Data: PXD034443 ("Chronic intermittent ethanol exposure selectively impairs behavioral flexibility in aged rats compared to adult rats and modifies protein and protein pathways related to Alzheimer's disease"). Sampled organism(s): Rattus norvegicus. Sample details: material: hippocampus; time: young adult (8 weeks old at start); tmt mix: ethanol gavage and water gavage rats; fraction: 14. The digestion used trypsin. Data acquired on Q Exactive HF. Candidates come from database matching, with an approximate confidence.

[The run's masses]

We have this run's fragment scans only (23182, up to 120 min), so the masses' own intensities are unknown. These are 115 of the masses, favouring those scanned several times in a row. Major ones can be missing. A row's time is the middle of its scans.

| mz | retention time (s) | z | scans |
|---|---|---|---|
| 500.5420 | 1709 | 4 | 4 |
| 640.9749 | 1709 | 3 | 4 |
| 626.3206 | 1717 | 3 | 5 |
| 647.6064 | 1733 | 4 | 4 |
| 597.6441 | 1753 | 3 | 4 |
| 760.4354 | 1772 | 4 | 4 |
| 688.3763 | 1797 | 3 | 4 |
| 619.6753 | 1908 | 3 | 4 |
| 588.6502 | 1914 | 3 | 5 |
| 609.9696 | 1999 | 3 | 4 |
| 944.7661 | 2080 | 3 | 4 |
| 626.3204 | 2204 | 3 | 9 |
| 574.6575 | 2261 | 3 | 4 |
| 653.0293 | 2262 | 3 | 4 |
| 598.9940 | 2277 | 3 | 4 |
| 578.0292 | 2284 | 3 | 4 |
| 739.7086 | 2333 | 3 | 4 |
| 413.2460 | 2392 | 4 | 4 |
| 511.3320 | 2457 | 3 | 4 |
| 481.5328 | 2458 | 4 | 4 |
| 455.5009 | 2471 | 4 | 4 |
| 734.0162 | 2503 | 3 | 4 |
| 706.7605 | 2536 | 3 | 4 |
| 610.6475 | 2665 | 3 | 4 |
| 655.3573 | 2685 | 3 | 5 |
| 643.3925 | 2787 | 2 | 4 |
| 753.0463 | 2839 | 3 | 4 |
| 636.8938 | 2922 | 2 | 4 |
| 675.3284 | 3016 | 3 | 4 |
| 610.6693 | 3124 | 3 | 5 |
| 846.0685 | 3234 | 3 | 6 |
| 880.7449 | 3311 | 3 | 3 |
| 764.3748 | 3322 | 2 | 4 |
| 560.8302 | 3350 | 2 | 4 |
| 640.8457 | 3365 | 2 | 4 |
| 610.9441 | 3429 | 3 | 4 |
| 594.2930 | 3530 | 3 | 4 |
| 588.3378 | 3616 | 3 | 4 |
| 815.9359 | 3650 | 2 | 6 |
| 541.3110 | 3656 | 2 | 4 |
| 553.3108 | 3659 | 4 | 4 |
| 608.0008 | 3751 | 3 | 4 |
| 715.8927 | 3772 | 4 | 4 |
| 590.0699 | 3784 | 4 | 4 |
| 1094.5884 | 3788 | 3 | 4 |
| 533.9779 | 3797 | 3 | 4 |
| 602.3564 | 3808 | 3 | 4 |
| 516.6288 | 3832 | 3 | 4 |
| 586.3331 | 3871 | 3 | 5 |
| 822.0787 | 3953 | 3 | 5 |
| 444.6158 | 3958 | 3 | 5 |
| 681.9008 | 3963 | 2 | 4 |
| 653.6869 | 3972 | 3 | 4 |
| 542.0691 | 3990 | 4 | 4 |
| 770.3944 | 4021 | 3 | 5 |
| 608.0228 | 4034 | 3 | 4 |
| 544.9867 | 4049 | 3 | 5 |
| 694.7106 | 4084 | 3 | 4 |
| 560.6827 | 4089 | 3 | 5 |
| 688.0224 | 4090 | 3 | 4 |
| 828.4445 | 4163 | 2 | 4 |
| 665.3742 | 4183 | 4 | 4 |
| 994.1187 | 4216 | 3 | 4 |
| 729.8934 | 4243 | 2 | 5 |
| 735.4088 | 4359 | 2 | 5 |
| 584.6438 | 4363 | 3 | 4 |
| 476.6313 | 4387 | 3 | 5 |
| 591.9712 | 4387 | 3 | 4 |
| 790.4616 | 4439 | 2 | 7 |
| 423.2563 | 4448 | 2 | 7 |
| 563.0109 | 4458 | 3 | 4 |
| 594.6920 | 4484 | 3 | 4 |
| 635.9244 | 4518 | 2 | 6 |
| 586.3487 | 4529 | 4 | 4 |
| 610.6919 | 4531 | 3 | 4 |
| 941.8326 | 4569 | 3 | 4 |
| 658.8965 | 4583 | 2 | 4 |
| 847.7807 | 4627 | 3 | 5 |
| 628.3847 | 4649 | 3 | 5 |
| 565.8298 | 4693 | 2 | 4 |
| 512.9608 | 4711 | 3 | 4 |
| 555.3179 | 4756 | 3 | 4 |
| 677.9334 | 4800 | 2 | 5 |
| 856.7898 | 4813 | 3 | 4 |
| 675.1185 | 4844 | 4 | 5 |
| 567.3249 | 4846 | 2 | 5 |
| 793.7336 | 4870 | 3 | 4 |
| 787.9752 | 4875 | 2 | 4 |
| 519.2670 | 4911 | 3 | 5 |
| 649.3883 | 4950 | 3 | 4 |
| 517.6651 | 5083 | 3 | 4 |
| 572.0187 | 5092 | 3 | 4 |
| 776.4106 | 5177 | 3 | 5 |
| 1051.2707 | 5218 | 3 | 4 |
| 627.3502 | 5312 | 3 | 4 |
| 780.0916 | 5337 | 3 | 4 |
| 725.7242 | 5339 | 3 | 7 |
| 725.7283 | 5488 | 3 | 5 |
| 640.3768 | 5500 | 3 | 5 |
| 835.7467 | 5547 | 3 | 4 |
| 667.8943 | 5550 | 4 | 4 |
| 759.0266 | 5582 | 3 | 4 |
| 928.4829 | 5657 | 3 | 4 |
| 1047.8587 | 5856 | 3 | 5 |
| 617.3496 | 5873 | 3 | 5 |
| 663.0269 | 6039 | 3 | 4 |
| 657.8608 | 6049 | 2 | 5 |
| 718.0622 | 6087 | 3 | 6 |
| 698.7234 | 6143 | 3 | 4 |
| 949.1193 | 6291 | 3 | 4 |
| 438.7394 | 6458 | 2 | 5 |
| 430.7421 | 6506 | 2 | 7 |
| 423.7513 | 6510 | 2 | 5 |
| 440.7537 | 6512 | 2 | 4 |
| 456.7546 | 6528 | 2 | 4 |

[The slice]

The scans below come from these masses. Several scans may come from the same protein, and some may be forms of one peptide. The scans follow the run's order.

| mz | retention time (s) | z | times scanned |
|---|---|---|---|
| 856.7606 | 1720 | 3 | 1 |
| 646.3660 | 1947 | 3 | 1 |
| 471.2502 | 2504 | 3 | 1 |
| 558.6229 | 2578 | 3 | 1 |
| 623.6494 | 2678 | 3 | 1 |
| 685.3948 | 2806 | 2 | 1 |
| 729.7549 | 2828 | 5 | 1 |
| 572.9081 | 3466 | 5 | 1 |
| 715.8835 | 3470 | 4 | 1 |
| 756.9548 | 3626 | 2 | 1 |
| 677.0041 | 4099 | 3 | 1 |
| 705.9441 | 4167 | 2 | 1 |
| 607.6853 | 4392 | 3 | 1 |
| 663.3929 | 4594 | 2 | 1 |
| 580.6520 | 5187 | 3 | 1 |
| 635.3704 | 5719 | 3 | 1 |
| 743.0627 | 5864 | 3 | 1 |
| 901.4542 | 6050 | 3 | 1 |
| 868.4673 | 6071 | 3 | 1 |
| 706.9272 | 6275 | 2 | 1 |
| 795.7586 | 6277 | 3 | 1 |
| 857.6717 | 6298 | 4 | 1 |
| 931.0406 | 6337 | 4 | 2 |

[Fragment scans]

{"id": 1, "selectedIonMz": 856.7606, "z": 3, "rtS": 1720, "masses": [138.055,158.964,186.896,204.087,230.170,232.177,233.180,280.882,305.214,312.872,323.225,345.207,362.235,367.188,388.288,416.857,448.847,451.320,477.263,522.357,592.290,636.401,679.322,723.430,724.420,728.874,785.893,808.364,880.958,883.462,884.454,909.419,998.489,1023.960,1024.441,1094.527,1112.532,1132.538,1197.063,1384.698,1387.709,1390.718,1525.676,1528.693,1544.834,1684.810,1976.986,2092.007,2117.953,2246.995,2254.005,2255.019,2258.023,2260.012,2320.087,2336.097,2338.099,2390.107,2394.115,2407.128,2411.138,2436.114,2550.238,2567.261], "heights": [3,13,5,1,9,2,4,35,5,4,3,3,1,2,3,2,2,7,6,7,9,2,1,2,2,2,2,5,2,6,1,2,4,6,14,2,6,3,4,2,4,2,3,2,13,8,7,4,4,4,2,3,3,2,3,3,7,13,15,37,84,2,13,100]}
Fragment ions:
- y1, 451.320
- y2, 522.357
- y3, 636.401
- y4, 723.430
- y5, 883.462
- y6, 998.489
- y7, 1112.532
- y8, 1544.834
- y10²⁺, 880.958
- y12, 1976.986
- y13, 2092.007
- b1, 362.235
- b2, 477.263
- b3, 592.290
- b4, 679.322
- b5, 808.364
- b6, 909.419
- b7, 1024.441
- b8²⁺, 728.874
- b9²⁺, 785.893
- b13²⁺, 1023.960
- b14, 2117.953
- y7-H2O, 1094.527
- tag ion, 305.214
Top hit: [TMTpro]-GDDSETDK[TMTpro]NN[Deamidated]C[Carbamidomethyl]SNAK[TMTpro] (prob. 0.95)
From: Potassium voltage-gated channel subfamily A member 4 (Kcna4, P15385)

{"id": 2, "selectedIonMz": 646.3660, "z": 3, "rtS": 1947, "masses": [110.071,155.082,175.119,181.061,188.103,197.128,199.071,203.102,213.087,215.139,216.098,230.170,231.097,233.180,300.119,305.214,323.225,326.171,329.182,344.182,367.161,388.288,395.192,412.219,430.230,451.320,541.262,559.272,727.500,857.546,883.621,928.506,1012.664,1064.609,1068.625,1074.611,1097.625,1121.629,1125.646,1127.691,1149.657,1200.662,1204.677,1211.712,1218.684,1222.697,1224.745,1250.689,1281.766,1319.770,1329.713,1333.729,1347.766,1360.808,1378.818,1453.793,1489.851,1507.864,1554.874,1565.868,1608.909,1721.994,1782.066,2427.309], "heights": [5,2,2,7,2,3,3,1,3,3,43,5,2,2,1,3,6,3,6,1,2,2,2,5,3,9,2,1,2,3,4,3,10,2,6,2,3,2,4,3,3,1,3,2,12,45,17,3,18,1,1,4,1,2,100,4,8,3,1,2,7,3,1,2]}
Fragment ions:
- y1, 451.320
- y2, 883.621
- y3, 1012.664
- y4, 1127.691
- y5, 1224.745
- y6, 1281.766
- y7, 1378.818
- y8, 1507.864
- y9, 1608.909
- y10, 1721.994
- b2, 216.098
- b3, 329.182
- b4, 430.230
- b5, 559.272
- y7-H2O, 1360.808
- y8-H2O, 1489.851
- b2-NH3, 199.071
- b4-H2O, 412.219
- b5-H2O, 541.262
- a2, 188.103
- int. PG, 155.082
- int. IT-H2O, 197.128
- int. TE-CO, 203.102
- int. PD, 213.087
- int. IT, 215.139
- int. TE, 231.097
- int. ITE-H2O, 326.171
- int. ITE, 344.182
- int. PGPD, 367.161
- int. PGPDEK[TMTpro], 928.506
- tag ion, 305.214
Top hit: SQITEPGPDEK[TMTpro]K[TMTpro] (prob. 0.99)
From: Protein IMPACT (Impact, Q5GFD9)

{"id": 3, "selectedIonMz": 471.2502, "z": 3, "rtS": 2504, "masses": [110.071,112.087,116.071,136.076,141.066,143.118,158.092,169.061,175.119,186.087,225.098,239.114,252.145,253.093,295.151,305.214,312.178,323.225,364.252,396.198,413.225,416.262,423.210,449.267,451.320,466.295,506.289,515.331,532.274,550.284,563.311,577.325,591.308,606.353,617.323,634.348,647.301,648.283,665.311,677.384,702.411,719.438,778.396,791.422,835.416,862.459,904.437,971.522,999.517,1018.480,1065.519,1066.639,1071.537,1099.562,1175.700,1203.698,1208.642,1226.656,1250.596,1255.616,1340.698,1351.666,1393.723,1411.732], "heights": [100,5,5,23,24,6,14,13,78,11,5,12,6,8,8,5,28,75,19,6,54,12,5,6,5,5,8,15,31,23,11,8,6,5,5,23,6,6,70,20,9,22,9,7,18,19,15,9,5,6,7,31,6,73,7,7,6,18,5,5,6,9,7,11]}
Fragment ions:
- y1, 175.119
- y2, 312.178
- y3, 413.225
- y4, 550.284
- y5, 665.311
- y6, 778.396
- y7, 835.416
- b3, 577.325
- b4, 634.348
- b6, 862.459
- b7, 999.517
- y1-NH3, 158.092
- y2-NH3, 295.151
- y3-NH3, 396.198
- y4-H2O, 532.274
- y5-H2O, 647.301
- y5-NH3, 648.283
- y8-H2O, 904.437
- y9-H2O, 1018.480
- b4-NH3, 617.323
- a4, 606.353
- a7, 971.522
- precursor, 1411.732
- int. DH-CO, 225.098
- int. HT, 239.114
- int. DH, 253.093
- imm H, 110.071
- imm R-NH3, 112.087
- tag ion, 305.214
Top hit: [TMTpro]-ANSGLDHTHR (prob. 0.99)
From: Choline transporter-like protein 1 (Slc44a1, Q8VII6)

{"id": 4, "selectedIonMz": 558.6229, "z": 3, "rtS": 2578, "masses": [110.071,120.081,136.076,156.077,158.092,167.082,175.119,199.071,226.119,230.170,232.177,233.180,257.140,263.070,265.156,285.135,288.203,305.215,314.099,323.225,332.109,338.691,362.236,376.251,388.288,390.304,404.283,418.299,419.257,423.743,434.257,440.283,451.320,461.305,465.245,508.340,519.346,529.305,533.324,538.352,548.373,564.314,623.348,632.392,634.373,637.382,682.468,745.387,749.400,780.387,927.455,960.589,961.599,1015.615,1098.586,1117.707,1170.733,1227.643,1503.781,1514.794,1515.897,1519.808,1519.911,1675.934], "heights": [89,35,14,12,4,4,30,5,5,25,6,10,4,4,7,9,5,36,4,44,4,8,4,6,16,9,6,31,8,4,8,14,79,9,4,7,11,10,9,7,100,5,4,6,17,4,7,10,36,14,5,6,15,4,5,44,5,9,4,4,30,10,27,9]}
Fragment ions:
- y1, 451.320
- y2, 548.373
- b1, 418.299
- b2, 519.346
- b3, 634.373
- b4, 749.400
- a1, 390.304
- int. TDD-H2O, 314.099
- int. TDD, 332.109
- tag ion, 305.215
Top hit: [TMTpro]-ITDDM[Oxidation]DDPK[TMTpro] (prob. 0.99)
From: Protein IMPACT (Impact, Q5GFD9)

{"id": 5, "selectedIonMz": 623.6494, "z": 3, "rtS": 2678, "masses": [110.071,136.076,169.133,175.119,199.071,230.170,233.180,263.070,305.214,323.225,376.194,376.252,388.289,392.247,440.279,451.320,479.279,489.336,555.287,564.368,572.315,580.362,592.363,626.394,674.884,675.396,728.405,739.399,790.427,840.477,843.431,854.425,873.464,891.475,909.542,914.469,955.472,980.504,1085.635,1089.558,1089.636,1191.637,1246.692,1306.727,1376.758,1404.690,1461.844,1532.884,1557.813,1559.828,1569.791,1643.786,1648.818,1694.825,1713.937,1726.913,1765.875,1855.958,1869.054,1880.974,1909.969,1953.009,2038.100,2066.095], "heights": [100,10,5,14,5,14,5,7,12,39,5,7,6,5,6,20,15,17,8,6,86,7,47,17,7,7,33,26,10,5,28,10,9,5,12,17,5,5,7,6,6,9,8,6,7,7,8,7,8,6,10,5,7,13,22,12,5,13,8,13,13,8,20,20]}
Fragment ions:
- y1, 175.119
- y3, 376.194
- y5, 572.315
- y7, 728.405
- y8, 843.431
- y9, 914.469
- b1, 392.247
- b2, 479.279
- b3, 592.363
- b4, 739.399
- b5, 854.425
- b6, 955.472
- b14, 1694.825
- y5-NH3, 555.287
- b4-CH4SO, 675.396
- b5-CH4SO, 790.427
- b6-CH4SO, 891.475
- a3, 564.368
- tag ion, 305.214
Top hit: [TMTpro]-SSLM[Oxidation]DTADGVPVNSR (prob. 0.99)
From: Disco-interacting protein 2 homolog B (Dip2b, A0ABK0M0J6)

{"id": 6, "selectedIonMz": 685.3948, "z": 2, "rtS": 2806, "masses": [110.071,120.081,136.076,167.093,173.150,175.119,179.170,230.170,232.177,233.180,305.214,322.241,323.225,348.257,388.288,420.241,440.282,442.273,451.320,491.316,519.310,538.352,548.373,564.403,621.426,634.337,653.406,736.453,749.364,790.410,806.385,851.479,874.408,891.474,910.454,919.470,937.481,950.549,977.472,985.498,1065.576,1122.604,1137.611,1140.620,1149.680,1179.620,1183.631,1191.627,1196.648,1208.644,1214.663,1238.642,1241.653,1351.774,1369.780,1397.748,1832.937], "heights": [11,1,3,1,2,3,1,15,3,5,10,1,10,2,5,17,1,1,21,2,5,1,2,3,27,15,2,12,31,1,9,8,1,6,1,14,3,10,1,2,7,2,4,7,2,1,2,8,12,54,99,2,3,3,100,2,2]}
Fragment ions:
- y1, 451.320
- y2, 564.403
- y3, 621.426
- y4, 736.453
- y5, 851.479
- y6, 950.549
- b1, 420.241
- b2, 519.310
- b3, 634.337
- b4, 749.364
- b5, 806.385
- b6, 919.470
- a2, 491.316
- a6, 891.474
- precursor, 1369.780
- tag ion, 305.214
Top hit: [TMTpro]-DVDDGLK[TMTpro] (prob. 0.99)
From: Acetyl-CoA carboxylase 1 (Acaca, P11497)

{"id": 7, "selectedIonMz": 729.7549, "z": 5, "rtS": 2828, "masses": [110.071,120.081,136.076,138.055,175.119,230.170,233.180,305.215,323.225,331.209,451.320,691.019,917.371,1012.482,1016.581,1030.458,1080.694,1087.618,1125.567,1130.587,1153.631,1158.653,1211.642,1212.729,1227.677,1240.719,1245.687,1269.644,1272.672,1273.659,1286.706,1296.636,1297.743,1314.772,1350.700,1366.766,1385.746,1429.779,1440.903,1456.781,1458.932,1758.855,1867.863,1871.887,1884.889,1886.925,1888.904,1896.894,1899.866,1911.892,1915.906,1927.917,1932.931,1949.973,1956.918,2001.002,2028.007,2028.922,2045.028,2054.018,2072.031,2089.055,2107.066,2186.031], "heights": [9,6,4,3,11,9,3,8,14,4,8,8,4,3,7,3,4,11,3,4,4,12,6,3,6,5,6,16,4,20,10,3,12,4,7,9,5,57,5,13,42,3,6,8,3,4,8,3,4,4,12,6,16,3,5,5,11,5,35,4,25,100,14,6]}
Fragment ions:
- y1, 175.119
- y7, 917.371
- y8, 1030.458
- b8, 1016.581
- b9, 1087.618
- b10, 1158.653
- b11, 1245.687
- b22, 2045.028
- b11-H2O, 1227.677
- b13-H2O, 1385.746
- b14-H2O, 1456.781
- b22-NH3, 2028.007
- imm H, 110.071
- tag ion, 305.215
Top hit: [TMTpro]-RPAASSAAAASASASSPAGGGGEAQELLEHC[Carbamidomethyl]GVC[Carbamidomethyl]R (prob. 0.90)
From: Transcription intermediary factor 1-beta (Trim28, O08629)

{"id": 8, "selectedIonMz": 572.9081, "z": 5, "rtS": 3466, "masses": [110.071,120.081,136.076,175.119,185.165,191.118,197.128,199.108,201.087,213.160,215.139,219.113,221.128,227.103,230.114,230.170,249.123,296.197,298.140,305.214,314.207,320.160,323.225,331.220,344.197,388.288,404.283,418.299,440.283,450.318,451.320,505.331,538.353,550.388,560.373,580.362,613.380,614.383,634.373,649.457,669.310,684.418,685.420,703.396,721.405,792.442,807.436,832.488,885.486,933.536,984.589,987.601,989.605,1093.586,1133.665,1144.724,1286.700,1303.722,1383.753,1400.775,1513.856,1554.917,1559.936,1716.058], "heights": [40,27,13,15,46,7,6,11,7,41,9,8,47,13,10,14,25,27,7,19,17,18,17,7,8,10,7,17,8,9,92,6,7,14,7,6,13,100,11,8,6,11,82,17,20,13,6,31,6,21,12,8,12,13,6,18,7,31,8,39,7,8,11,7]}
Fragment ions:
- y1, 175.119
- y2, 331.220
- y8, 885.486
- y10, 1093.586
- y12, 1303.722
- y13, 1400.775
- y14, 1513.856
- b1, 418.299
- b2, 505.331
- b3, 634.373
- b4, 721.405
- b5, 792.442
- y12-NH3, 1286.700
- y13-NH3, 1383.753
- b4-H2O, 703.396
- int. APE, 298.140
- int. PEAEEL, 669.310
- imm H, 110.071
- tag ion, 305.214
Top hit: [TMTpro]-ISESAPEAEELPPIAHGAPITDRR (prob. 0.99)
From: Protein IMPACT (Impact, Q5GFD9)

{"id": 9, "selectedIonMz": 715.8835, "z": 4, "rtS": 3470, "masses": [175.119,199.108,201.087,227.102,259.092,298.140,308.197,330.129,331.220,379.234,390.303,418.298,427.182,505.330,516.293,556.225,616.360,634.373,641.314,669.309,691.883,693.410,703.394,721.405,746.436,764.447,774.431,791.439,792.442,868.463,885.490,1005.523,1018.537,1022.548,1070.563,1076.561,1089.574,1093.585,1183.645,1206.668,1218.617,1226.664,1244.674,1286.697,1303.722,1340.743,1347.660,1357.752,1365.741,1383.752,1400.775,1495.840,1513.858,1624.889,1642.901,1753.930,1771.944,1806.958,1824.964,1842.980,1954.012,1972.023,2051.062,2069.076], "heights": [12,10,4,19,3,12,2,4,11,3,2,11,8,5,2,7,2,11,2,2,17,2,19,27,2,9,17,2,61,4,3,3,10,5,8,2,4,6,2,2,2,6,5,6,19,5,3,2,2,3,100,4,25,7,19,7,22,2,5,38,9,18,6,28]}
Same neutral mass as scan 8, in a different charge state and at about the same time. Recurring here: scan 8's b5, y1, y2, y8, y10, y12, y13 and y14.
Fragment ions:
- y1, 175.119
- y2, 331.220
- y8, 885.490
- y9, 1022.548
- y10, 1093.585
- y11, 1206.668
- y12, 1303.722
- y13, 1400.775
- y14, 1513.858
- y15, 1642.901
- y16, 1771.944
- y17, 1842.980
- y18, 1972.023
- y19, 2069.076
- y20²⁺, 1070.563
- b1, 418.298
- b2, 505.330
- b3, 634.373
- b4, 721.405
- b5, 792.442
- b7, 1018.537
- b8, 1089.574
- b9, 1218.617
- b10, 1347.660
- y8-NH3, 868.463
- y9-NH3, 1005.523
- y10-NH3, 1076.561
- y12-NH3, 1286.697
- y13-NH3, 1383.752
- y13-H2O²⁺, 691.883
- y14-H2O, 1495.840
- y15-H2O, 1624.889
- y16-H2O, 1753.930
- y17-H2O, 1824.964
- y18-H2O, 1954.012
- y19-H2O, 2051.062
- b3-H2O, 616.360
- b4-H2O, 703.394
- b5-H2O, 774.431
- a1, 390.303
- a4, 693.410
- a5, 764.447
- int. PE-CO, 199.108
- int. EA, 201.087
- int. PE, 227.102
- int. EE, 259.092
- int. APE, 298.140
- int. LPP, 308.197
- int. EAE, 330.129
- int. PPIA, 379.234
- int. PEAE, 427.182
- int. PPIAH, 516.293
- int. PEAEE, 556.225
- int. PEAEEL, 669.309
Top hit: [TMTpro]-ISESAPEAEELPPIAHGAPITDRR (prob. 0.99)
From: Protein IMPACT (Impact, Q5GFD9)

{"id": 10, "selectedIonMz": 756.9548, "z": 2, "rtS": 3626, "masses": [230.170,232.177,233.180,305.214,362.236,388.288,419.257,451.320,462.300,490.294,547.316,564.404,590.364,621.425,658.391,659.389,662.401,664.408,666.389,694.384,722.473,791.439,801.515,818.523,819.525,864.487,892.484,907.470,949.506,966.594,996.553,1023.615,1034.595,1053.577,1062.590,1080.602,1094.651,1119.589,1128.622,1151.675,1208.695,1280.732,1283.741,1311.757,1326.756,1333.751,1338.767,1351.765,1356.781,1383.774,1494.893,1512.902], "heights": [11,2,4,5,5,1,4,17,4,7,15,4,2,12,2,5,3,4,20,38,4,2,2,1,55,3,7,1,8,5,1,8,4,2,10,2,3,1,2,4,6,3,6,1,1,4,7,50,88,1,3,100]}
Fragment ions:
- y1, 451.320
- y2, 564.404
- y3, 621.425
- y4, 722.473
- y5, 819.525
- y6, 966.594
- y7, 1023.615
- y8, 1094.651
- y9, 1151.675
- b1, 362.236
- b2, 419.257
- b3, 490.294
- b4, 547.316
- b5, 694.384
- b6, 791.439
- b7, 892.484
- b8, 949.506
- b9, 1062.590
- y5-H2O, 801.515
- a3, 462.300
- a5, 666.389
- a7, 864.487
- a9, 1034.595
- precursor, 1512.902
- tag ion, 305.214
Top hit: [TMTpro]-GGAGFPTGLK[TMTpro] (prob. 0.99)
From: NADH dehydrogenase [ubiquinone] flavoprotein 1, mitochondrial (Ndufv1, A0A8I6ALF5)

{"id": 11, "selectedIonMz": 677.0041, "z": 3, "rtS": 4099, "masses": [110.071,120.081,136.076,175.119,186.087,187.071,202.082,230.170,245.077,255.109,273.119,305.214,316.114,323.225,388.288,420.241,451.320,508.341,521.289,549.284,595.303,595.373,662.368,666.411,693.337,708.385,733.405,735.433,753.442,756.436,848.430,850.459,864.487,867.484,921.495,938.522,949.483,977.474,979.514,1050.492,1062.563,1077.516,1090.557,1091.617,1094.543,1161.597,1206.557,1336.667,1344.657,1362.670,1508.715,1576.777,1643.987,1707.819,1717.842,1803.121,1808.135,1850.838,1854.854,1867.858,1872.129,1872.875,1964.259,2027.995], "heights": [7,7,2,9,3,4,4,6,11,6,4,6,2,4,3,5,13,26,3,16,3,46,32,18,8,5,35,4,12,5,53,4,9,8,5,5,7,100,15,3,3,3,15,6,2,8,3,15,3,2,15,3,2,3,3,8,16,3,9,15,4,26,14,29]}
Fragment ions:
- y1, 175.119
- y5, 595.303
- y6, 708.385
- y7, 864.487
- y8, 979.514
- y9, 1094.543
- y11, 1336.667
- y13, 1508.715
- b2, 521.289
- b4, 693.337
- b7, 1050.492
- b12, 1576.777
- b13, 1707.819
- y9-NH3, 1077.516
- y10-NH3, 1206.557
- imm F, 120.081
- tag ion, 305.214
Top hit: [TMTpro]-TDGDIEDDRLAAMFR (prob. 0.99)
From: Acetyl-CoA carboxylase 1 (Acaca, P11497)
Probable co-eluting peptide: [TMTpro]-DELADEIANSASGK[TMTpro] (3+), giving y1 451.320, y2 508.341, b2 549.284, y3 595.373, b3 662.368, y4 666.411, b4 733.405, y5 753.442, b5 848.430, y6 867.484, y7 938.522, b6 977.474, b7 1090.557, b8 1161.597, b10 1362.670

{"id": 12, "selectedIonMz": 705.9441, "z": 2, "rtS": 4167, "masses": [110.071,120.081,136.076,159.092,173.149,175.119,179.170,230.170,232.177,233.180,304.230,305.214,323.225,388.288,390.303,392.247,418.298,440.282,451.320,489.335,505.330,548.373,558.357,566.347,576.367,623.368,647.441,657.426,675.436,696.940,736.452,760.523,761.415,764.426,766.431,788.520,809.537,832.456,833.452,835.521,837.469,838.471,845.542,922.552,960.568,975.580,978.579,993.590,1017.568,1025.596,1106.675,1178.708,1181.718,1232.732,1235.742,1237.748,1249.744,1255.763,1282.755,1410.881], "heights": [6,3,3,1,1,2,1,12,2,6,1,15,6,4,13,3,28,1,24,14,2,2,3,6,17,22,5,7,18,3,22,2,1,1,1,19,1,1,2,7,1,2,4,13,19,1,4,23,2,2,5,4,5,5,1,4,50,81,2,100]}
Fragment ions:
- y1, 451.320
- y2, 566.347
- y3, 623.368
- y4, 736.452
- y5, 835.521
- y6, 922.552
- y7, 993.590
- b1, 418.298
- b2, 489.335
- b3, 576.367
- b4, 675.436
- b5, 788.520
- b6, 845.542
- b7, 960.568
- y7-H2O, 975.580
- b3-H2O, 558.357
- b4-H2O, 657.426
- a1, 390.303
- a3, 548.373
- a4, 647.441
- a5, 760.523
- precursor-H2O²⁺, 696.940
- precursor, 1410.881
- tag ion, 305.214
Top hit: [TMTpro]-IASVLGDK[TMTpro] (prob. 0.99)
From: Disco-interacting protein 2 homolog B (Dip2b, A0ABK0M0J6)

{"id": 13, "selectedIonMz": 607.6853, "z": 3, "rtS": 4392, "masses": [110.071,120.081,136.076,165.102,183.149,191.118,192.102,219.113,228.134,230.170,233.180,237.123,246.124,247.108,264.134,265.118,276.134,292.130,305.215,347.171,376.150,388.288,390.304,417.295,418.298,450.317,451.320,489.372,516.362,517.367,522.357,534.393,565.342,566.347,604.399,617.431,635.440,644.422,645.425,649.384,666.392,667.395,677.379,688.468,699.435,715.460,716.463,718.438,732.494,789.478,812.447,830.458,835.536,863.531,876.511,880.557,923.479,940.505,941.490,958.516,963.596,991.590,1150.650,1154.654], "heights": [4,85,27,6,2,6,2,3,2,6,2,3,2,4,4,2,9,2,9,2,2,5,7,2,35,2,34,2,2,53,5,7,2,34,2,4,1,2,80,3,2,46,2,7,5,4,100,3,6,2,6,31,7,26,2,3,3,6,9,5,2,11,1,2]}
Fragment ions:
- y1, 451.320
- y2, 566.347
- y3, 667.395
- y4, 830.458
- y5, 958.516
- b1, 418.298
- b2, 517.367
- b3, 645.425
- b4, 716.463
- b5, 863.531
- b6, 991.590
- b7, 1154.654
- y3-H2O, 649.384
- y4-H2O, 812.447
- y5-H2O, 940.505
- y5-NH3, 941.490
- b4-NH3, 699.435
- a1, 390.304
- a2, 489.372
- a3, 617.431
- a4, 688.468
- a5, 835.536
- a6, 963.596
- int. AF-CO, 191.118
- int. AF, 219.113
- int. VQ, 228.134
- int. YT-CO, 237.123
- int. YT-H2O, 247.108
- int. QY-CO, 264.134
- int. YT, 265.118
- int. FQ, 276.134
- int. QY, 292.130
- int. QAF, 347.171
- imm F, 120.081
- imm Y, 136.076
- tag ion, 305.215
Top hit: [TMTpro]-LVQAFQYTDK[TMTpro] (prob. 0.99)
From: Peroxiredoxin-4 (Prdx4, Q9Z0V5)

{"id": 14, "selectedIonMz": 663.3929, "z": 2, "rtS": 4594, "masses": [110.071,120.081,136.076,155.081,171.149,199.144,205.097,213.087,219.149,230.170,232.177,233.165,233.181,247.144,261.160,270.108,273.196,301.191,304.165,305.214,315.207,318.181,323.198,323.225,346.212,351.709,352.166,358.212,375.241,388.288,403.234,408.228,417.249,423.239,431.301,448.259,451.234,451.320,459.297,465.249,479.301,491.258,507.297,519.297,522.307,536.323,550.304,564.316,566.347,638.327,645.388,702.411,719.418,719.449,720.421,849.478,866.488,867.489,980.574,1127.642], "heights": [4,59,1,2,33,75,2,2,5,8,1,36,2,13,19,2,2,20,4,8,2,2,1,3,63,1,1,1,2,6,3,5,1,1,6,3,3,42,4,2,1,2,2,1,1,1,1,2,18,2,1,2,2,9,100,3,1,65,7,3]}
Fragment ions:
- y1, 451.320
- y2, 566.347
- y4, 720.421
- y5, 867.489
- y6, 980.574
- y7, 1127.642
- b2, 199.144
- b3, 346.212
- b4, 459.297
- y3-H2O, 645.388
- y4-H2O, 702.411
- y4-H2O²⁺, 351.709
- y5-H2O, 849.478
- a2, 171.149
- a4, 431.301
- int. GP, 155.081
- int. FG, 205.097
- int. PD, 213.087
- int. VF-CO, 219.149
- int. FI-CO, 233.165
- int. VF, 247.144
- int. FI, 261.160
- int. GPD, 270.108
- int. IFG, 318.181
- int. FIF, 408.228
- int. FIFG, 465.249
- int. VFIF, 507.297
- imm F, 120.081
- tag ion, 305.214
Top hit: VVFIFGPDK[TMTpro] (prob. 0.99)
From: Peroxiredoxin-6 (Prdx6, O35244)

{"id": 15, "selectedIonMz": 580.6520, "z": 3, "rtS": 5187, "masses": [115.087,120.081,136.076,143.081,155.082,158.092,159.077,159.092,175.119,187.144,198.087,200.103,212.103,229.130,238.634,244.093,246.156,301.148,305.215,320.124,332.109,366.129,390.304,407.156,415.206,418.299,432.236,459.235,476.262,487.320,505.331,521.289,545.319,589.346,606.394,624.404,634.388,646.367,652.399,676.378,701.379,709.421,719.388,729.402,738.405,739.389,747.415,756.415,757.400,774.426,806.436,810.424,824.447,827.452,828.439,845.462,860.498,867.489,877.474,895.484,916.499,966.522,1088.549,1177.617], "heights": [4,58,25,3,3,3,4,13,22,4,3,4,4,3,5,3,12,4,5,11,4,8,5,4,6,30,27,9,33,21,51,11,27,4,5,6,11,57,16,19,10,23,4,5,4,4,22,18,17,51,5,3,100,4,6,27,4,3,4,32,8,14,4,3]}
Fragment ions:
- y1, 175.119
- y2, 246.156
- y3, 432.236
- y4, 545.319
- y5, 646.367
- y6, 774.426
- y7, 845.462
- y8, 916.499
- y10, 1088.549
- b1, 418.299
- b2, 505.331
- b3, 652.399
- b4, 709.421
- b5, 824.447
- b6, 895.484
- b7, 966.522
- y1-NH3, 158.092
- y2-NH3, 229.130
- y3-NH3, 415.206
- y6-H2O, 756.415
- y6-NH3, 757.400
- y7-H2O, 827.452
- y7-NH3, 828.439
- b2-H2O, 487.320
- b3-H2O, 634.388
- b5-H2O, 806.436
- b6-H2O, 877.474
- b9-H2O, 1177.617
- a1, 390.304
- a3, 624.404
- a6, 867.489
- int. AA-CO, 115.087
- int. AA, 143.081
- int. AQ, 200.103
- int. GDA, 244.093
- int. AQT, 301.148
- int. FGD, 320.124
- int. SFGD, 407.156
- imm F, 120.081
- imm W, 159.092
- tag ion, 305.215
Top hit: [TMTpro]-LSFGDAAQTLWAR (prob. 0.99)
From: Disco-interacting protein 2 homolog B (Dip2b, A0ABK0M0J6)

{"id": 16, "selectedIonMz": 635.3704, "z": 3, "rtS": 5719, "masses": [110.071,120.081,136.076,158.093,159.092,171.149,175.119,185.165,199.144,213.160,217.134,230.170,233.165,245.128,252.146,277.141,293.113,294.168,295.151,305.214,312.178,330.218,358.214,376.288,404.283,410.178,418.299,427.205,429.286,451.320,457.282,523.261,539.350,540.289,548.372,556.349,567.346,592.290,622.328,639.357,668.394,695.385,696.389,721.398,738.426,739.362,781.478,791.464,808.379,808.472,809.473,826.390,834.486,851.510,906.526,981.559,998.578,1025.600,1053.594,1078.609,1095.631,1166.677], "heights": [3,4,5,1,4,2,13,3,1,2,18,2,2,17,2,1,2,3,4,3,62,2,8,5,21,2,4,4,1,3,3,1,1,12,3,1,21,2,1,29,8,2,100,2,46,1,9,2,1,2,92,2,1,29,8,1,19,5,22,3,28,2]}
Fragment ions:
- y1, 175.119
- y2, 312.178
- y3, 427.205
- y4, 540.289
- y5, 639.357
- y6, 738.426
- y7, 851.510
- y8, 998.578
- y9, 1095.631
- b1, 404.283
- b2, 567.346
- b3, 696.389
- b4, 809.473
- b5, 906.526
- b6, 1053.594
- b7, 1166.677
- y1-NH3, 158.093
- y2-H2O, 294.168
- y2-NH3, 295.151
- y3-NH3, 410.178
- y4-NH3, 523.261
- y5-NH3, 622.328
- y6-NH3, 721.398
- y7-NH3, 834.486
- y8-NH3, 981.559
- y9-NH3, 1078.609
- b4-H2O, 791.464
- a1, 376.288
- a2, 539.350
- a3, 668.394
- a4, 781.478
- a6, 1025.600
- int. VV-CO, 171.149
- int. IV-CO, 185.165
- int. VV, 199.144
- int. IV, 213.160
- int. PF-CO, 217.134
- int. PF, 245.128
- int. YE, 293.113
- int. LPF, 358.214
- int. PFIV, 457.282
- int. PFIVV, 556.349
- imm H, 110.071
- imm F, 120.081
- imm Y, 136.076
- tag ion, 305.214
Top hit: [TMTpro]-VYELPFIVVLDHR (prob. 0.99)
From: Diacylglycerol lipase-beta (Daglb, P0C1S9)

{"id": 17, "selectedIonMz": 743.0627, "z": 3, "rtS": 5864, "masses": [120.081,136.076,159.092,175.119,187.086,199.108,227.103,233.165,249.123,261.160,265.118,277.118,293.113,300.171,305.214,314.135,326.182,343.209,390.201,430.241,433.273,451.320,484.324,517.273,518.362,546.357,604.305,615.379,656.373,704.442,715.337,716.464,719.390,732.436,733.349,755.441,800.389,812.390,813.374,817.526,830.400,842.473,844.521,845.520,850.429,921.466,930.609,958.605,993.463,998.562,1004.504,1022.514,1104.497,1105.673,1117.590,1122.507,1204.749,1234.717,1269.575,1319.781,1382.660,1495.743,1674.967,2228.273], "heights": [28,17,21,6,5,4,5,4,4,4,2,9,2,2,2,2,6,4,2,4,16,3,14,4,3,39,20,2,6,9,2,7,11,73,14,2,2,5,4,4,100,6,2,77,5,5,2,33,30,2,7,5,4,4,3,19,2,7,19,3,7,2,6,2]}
Fragment ions:
- y1, 175.119
- y3, 343.209
- y4, 430.241
- y5, 517.273
- y6, 604.305
- y7, 733.349
- y8, 830.400
- y9, 993.463
- y10, 1122.507
- y11, 1269.575
- y12, 1382.660
- y13, 1495.743
- b1, 433.273
- b2, 546.357
- b3, 732.436
- b4, 845.520
- b5, 958.605
- b6, 1105.673
- b7, 1234.717
- y3-NH3, 326.182
- y7-H2O, 715.337
- y8-H2O, 812.390
- y8-NH3, 813.374
- y10-H2O, 1104.497
- a2, 518.362
- a3, 704.442
- a4, 817.526
- a5, 930.609
- int. PE-CO, 199.108
- int. PE, 227.103
- int. LF-CO, 233.165
- int. FE-CO, 249.123
- int. LF, 261.160
- int. EY-CO, 265.118
- int. FE, 277.118
- int. EY, 293.113
- int. IW, 300.171
- int. PES, 314.135
- int. LFE, 390.201
- imm F, 120.081
- imm Y, 136.076
- imm W, 159.092
- tag ion, 305.214
Top hit: [TMTpro]-QIWLLFEYPESSSPAR (prob. 0.99)
From: Potassium voltage-gated channel subfamily A member 4 (Kcna4, P15385)

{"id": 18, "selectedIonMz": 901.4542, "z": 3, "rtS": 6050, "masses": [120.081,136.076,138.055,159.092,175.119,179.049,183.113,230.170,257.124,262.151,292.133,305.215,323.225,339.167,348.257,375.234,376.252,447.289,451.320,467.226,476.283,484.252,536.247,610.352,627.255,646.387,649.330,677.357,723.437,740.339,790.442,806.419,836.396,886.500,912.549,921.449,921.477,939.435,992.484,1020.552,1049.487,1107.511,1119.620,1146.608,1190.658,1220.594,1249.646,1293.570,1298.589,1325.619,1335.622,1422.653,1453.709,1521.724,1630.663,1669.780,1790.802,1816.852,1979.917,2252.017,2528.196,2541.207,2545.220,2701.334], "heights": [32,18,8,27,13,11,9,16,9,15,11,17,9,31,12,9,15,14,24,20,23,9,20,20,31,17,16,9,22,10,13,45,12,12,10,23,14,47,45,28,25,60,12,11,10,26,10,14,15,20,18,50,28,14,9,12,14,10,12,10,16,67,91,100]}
Fragment ions:
- y1, 451.320
- y5, 912.549
- y7, 1146.608
- y9, 1453.709
- y11, 1669.780
- y12, 1816.852
- y13, 1979.917
- b1, 376.252
- b2, 447.289
- b3, 610.352
- b4, 723.437
- b5, 886.500
- b8, 1249.646
- b12, 1790.802
- b16, 2252.017
- a1, 348.257
- imm F, 120.081
- imm Y, 136.076
- tag ion, 305.215
Top hit: [TMTpro]-AAYIYFTDFC[Carbamidomethyl]PDSLFNK[TMTpro] and a sodium ion in place of a proton (+21.982 Da), position not fixed by the fragments (prob. 0.90)
From: Syntaxin binding protein 3 (Stxbp3, Q99PV2)

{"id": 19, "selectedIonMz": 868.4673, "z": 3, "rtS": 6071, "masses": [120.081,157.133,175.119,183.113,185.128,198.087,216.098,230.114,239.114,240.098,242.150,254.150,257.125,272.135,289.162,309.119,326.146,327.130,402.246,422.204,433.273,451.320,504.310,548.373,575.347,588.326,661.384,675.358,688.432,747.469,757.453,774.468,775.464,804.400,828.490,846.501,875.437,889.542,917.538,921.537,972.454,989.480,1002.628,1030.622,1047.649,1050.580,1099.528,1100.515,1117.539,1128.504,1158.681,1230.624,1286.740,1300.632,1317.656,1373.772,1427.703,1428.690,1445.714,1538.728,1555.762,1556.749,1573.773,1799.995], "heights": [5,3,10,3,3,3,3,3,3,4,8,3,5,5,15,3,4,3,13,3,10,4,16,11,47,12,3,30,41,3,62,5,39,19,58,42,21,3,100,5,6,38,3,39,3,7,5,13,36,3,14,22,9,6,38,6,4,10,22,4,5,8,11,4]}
Fragment ions:
- y1, 175.119
- y2, 289.162
- y3, 402.246
- y4, 588.326
- y5, 675.358
- y6, 804.400
- y7, 875.437
- y8, 989.480
- y9, 1117.539
- y10, 1230.624
- y11, 1317.656
- y12, 1445.714
- y13, 1573.773
- b1, 433.273
- b2, 504.310
- b3, 575.347
- b4, 688.432
- b5, 775.464
- b6, 846.501
- b7, 917.538
- b8, 1030.622
- b9, 1158.681
- b10, 1286.740
- b11, 1373.772
- b15, 1799.995
- y2-NH3, 272.135
- y8-NH3, 972.454
- y9-H2O, 1099.528
- y9-NH3, 1100.515
- y11-NH3, 1300.632
- y12-H2O, 1427.703
- y12-NH3, 1428.690
- y13-H2O, 1555.762
- y13-NH3, 1556.749
- b5-H2O, 757.453
- b6-H2O, 828.490
- a5, 747.469
- a7, 889.542
- a8, 1002.628
- int. AL-CO, 157.133
- int. AL, 185.128
- int. QS-H2O, 198.087
- int. QS, 216.098
- int. SAA, 230.114
- int. LQ, 242.150
- int. QQ, 257.125
Top hit: [TMTpro]-QAALSAALQQSLQNAESWINR (prob. 0.99)
From: Disco-interacting protein 2 homolog B (Dip2b, A0ABK0M0J6)

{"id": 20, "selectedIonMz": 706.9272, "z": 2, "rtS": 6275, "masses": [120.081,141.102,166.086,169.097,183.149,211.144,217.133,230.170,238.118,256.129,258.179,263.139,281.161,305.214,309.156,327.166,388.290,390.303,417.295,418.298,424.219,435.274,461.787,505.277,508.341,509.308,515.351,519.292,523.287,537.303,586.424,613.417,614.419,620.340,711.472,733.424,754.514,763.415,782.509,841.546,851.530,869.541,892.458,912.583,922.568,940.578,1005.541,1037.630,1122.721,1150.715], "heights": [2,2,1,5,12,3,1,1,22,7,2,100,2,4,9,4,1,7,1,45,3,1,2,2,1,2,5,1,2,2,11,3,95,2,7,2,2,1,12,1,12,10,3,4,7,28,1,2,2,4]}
Fragment ions:
- y1, 166.086
- y2, 263.139
- b1, 418.298
- b2, 515.351
- b3, 614.419
- b4, 711.472
- b5, 782.509
- b6, 869.541
- b7, 940.578
- b8, 1037.630
- b9, 1150.715
- b6-H2O, 851.530
- b7-H2O, 922.568
- a1, 390.303
- a3, 586.424
- a5, 754.514
- a6, 841.546
- a7, 912.583
- a9, 1122.721
- int. PA-CO, 141.102
- int. PA, 169.097
- int. PI-CO, 183.149
- int. PI, 211.144
- int. PAS-H2O, 238.118
- int. PAS, 256.129
- int. PASA, 327.166
- int. PASAP, 424.219
- int. PVPASA, 523.287
- int. PASAPI, 537.303
- imm F, 120.081
- tag ion, 305.214
Top hit: [TMTpro]-LPVPASAPIPF (prob. 0.99)
From: Choline transporter-like protein 1 (Slc44a1, Q8VII6)

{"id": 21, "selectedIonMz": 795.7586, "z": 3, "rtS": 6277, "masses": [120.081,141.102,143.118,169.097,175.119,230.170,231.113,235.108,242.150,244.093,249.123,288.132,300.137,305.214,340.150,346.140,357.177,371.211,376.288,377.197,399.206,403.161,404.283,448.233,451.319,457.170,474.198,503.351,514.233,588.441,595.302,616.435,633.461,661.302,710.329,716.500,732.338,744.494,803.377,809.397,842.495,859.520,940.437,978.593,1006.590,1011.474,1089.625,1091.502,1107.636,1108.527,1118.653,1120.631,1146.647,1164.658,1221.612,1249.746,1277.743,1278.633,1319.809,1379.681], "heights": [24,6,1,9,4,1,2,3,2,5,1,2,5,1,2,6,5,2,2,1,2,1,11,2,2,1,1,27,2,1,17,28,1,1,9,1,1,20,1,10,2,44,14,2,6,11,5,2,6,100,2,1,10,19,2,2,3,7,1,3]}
Fragment ions:
- y1, 175.119
- y3, 377.197
- y4, 448.233
- y5, 595.302
- y6, 710.329
- y7, 809.397
- y8, 940.437
- y9, 1011.474
- y10, 1108.527
- y11, 1221.612
- y12, 1278.633
- y13, 1379.681
- b1, 404.283
- b2, 503.351
- b3, 616.435
- b4, 744.494
- b5, 859.520
- b6, 1006.590
- b7, 1107.636
- b8, 1164.658
- b9, 1277.743
- y10-NH3, 1091.502
- b5-NH3, 842.495
- b7-H2O, 1089.625
- b8-H2O, 1146.647
- a1, 376.288
- a3, 588.441
- a4, 716.500
- a6, 978.593
- a9, 1249.746
- int. PA-CO, 141.102
- int. PA, 169.097
- int. FT-H2O, 231.113
- int. LQ, 242.150
- int. QD, 244.093
- int. FT, 249.123
- int. PAM, 300.137
- int. LQD, 357.177
- int. PAMV, 399.206
- int. PAMVD, 514.233
- int. PAMVDF, 661.302
- imm F, 120.081
- tag ion, 305.214
Top hit: [TMTpro]-VVLQDFTGIPAMVDFAAMR (prob. 0.99)
From: Iron-responsive element-binding protein 2 (Ireb2, Q62751)

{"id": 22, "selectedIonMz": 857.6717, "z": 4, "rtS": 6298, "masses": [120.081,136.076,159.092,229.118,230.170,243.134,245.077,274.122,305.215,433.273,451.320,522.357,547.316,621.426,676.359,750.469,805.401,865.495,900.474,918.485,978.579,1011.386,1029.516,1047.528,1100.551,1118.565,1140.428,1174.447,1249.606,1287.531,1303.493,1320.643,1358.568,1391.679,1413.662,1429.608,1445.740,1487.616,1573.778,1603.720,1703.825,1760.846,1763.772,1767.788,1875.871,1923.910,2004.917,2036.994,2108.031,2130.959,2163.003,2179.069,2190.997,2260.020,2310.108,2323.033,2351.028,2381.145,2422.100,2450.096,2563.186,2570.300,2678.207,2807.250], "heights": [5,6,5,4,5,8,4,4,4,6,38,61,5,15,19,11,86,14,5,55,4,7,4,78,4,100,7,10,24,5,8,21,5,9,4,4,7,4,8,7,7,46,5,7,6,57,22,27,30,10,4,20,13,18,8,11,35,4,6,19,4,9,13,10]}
Fragment ions:
- y1, 451.320
- y2, 522.357
- y3, 621.426
- y4, 750.469
- y5, 865.495
- y6, 978.579
- y11, 1703.825
- y12, 1760.846
- y13, 1923.910
- y14, 2036.994
- y15, 2108.031
- y16, 2179.069
- y17, 2310.108
- y18, 2381.145
- b1, 433.273
- b2, 547.316
- b3, 676.359
- b4, 805.401
- b5, 918.485
- b6, 1047.528
- b7, 1118.565
- b8, 1249.606
- b9, 1320.643
- b10, 1391.679
- b14, 1875.871
- b15, 2004.917
- b16, 2190.997
- b17, 2351.028
- b18, 2450.096
- b19, 2563.186
- b20, 2678.207
- b21, 2807.250
- b5-H2O, 900.474
- b6-H2O, 1029.516
- b7-H2O, 1100.551
- a16, 2163.003
- a17, 2323.033
- a18, 2422.100
- int. ID, 229.118
- int. EI, 243.134
- int. DE, 245.077
- int. AMA, 274.122
- imm Y, 136.076
- imm W, 159.092
- tag ion, 305.215
Top hit: [TMTpro]-QNEEIEAMAAIYGEEWC[Carbamidomethyl]VIDEVAK[TMTpro] and a sodium ion in place of a proton (+21.982 Da), position not fixed by the fragments (prob. 0.90)
From: Protein IMPACT (Impact, Q5GFD9)

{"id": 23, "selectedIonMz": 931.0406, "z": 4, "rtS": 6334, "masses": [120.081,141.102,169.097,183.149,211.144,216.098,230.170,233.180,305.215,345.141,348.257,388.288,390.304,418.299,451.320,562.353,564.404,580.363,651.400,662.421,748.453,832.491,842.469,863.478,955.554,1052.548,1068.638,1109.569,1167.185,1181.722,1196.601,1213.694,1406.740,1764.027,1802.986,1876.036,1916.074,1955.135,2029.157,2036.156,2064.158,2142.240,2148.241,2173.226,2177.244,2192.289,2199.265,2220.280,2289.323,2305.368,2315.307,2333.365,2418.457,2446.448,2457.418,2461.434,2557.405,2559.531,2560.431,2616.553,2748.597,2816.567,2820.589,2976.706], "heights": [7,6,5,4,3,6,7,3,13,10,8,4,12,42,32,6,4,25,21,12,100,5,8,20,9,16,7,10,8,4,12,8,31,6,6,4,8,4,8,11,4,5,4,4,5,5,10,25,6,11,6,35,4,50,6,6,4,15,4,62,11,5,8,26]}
Fragment ions:
- y1, 451.320
- y2, 580.363
- y3, 651.400
- y4, 748.453
- y5, 863.478
- b1, 418.299
- b3, 662.421
- y2-H2O, 562.353
- a1, 390.304
- imm F, 120.081
- tag ion, 305.215
Top hit: [TMTpro]-LPFPIIDDK[TMTpro]DRDLAILLGMLDPAEK[TMTpro] (prob. 0.90)
From: Peroxiredoxin-6 (Prdx6, O35244)

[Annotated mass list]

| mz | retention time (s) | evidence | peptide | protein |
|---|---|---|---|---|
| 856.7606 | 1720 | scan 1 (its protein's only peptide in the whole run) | [TMTpro]-GDDSETDK[TMTpro]NN[Deamidated]C[Carbamidomethyl]SNAK[TMTpro] | Kcna4 (rests on one peptide) |
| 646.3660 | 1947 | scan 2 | SQITEPGPDEK[TMTpro]K[TMTpro] | Impact |
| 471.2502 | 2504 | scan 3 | [TMTpro]-ANSGLDHTHR | Slc44a1 |
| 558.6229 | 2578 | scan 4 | [TMTpro]-ITDDM[Oxidation]DDPK[TMTpro] | Impact |
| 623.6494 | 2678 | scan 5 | [TMTpro]-SSLM[Oxidation]DTADGVPVNSR | Dip2b |
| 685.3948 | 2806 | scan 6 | [TMTpro]-DVDDGLK[TMTpro] | Acaca |
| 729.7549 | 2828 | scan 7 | [TMTpro]-RPAASSAAAASASASSPAGGGGEAQELLEHC[Carbamidomethyl]GVC[Carbamidomethyl]R | Trim28 |
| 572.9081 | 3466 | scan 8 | [TMTpro]-ISESAPEAEELPPIAHGAPITDRR | Impact |
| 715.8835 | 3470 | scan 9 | [TMTpro]-ISESAPEAEELPPIAHGAPITDRR | Impact |
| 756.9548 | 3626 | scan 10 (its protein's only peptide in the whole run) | [TMTpro]-GGAGFPTGLK[TMTpro] | Ndufv1 (rests on one peptide) |
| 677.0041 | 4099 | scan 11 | [TMTpro]-TDGDIEDDRLAAMFR | Acaca |
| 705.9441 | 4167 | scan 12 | [TMTpro]-IASVLGDK[TMTpro] | Dip2b |
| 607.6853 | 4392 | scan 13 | [TMTpro]-LVQAFQYTDK[TMTpro] | Prdx4 |
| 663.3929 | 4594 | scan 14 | VVFIFGPDK[TMTpro] | Prdx6 |
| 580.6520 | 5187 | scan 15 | [TMTpro]-LSFGDAAQTLWAR | Dip2b |
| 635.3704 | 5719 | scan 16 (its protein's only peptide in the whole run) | [TMTpro]-VYELPFIVVLDHR | Daglb (rests on one peptide) |
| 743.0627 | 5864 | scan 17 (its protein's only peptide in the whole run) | [TMTpro]-QIWLLFEYPESSSPAR | Kcna4 (rests on one peptide) |
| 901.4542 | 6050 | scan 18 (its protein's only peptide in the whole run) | [TMTpro]-AAYIYFTDFC[Carbamidomethyl]PDSLFNK[TMTpro] + a sodium ion in place of a proton (+21.982 Da) (site open) | Stxbp3 (rests on one peptide) |
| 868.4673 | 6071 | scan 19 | [TMTpro]-QAALSAALQQSLQNAESWINR | Dip2b |
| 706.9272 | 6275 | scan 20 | [TMTpro]-LPVPASAPIPF | Slc44a1 |
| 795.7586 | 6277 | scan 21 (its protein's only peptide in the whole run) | [TMTpro]-VVLQDFTGIPAMVDFAAMR | Ireb2 (rests on one peptide) |
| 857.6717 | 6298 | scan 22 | [TMTpro]-QNEEIEAMAAIYGEEWC[Carbamidomethyl]VIDEVAK[TMTpro] plus a sodium ion in place of a proton (+21.982 Da), site not determined | Impact |
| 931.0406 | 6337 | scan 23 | [TMTpro]-LPFPIIDDK[TMTpro]DRDLAILLGMLDPAEK[TMTpro] | Prdx6 |

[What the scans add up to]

- Scans 1 and 17: 2 peptides of Potassium voltage-gated channel subfamily A member 4 (Kcna4, P15385). These scans cover residues 294-309 and 635-649 of its 655 residues.
- Scans 2, 4, 8, 9 and 22: 4 peptides of Protein IMPACT (Impact, Q5GFD9). These scans cover residues 12-35, 41-49, 117-128 and 158-181 of its 317 residues.
- Scans 3 and 20: 2 peptides of Choline transporter-like protein 1 (Slc44a1, Q8VII6). These scans cover residues 79-88 and 161-171 of its 656 residues.
- Scans 5, 12, 15 and 19: 4 peptides of Disco-interacting protein 2 homolog B (Dip2b, A0ABK0M0J6). These scans cover residues 156-176, 255-269, 1075-1082 and 1464-1476 of its 1618 residues.
- Scans 6 and 11: 2 peptides of Acetyl-CoA carboxylase 1 (Acaca, P11497). These scans cover residues 292-298 and 1294-1308 of its 2345 residues.
- Scans 14 and 23: 2 peptides of Peroxiredoxin-6 (Prdx6, O35244). These scans cover residues 98-122 and 133-141 of its 224 residues.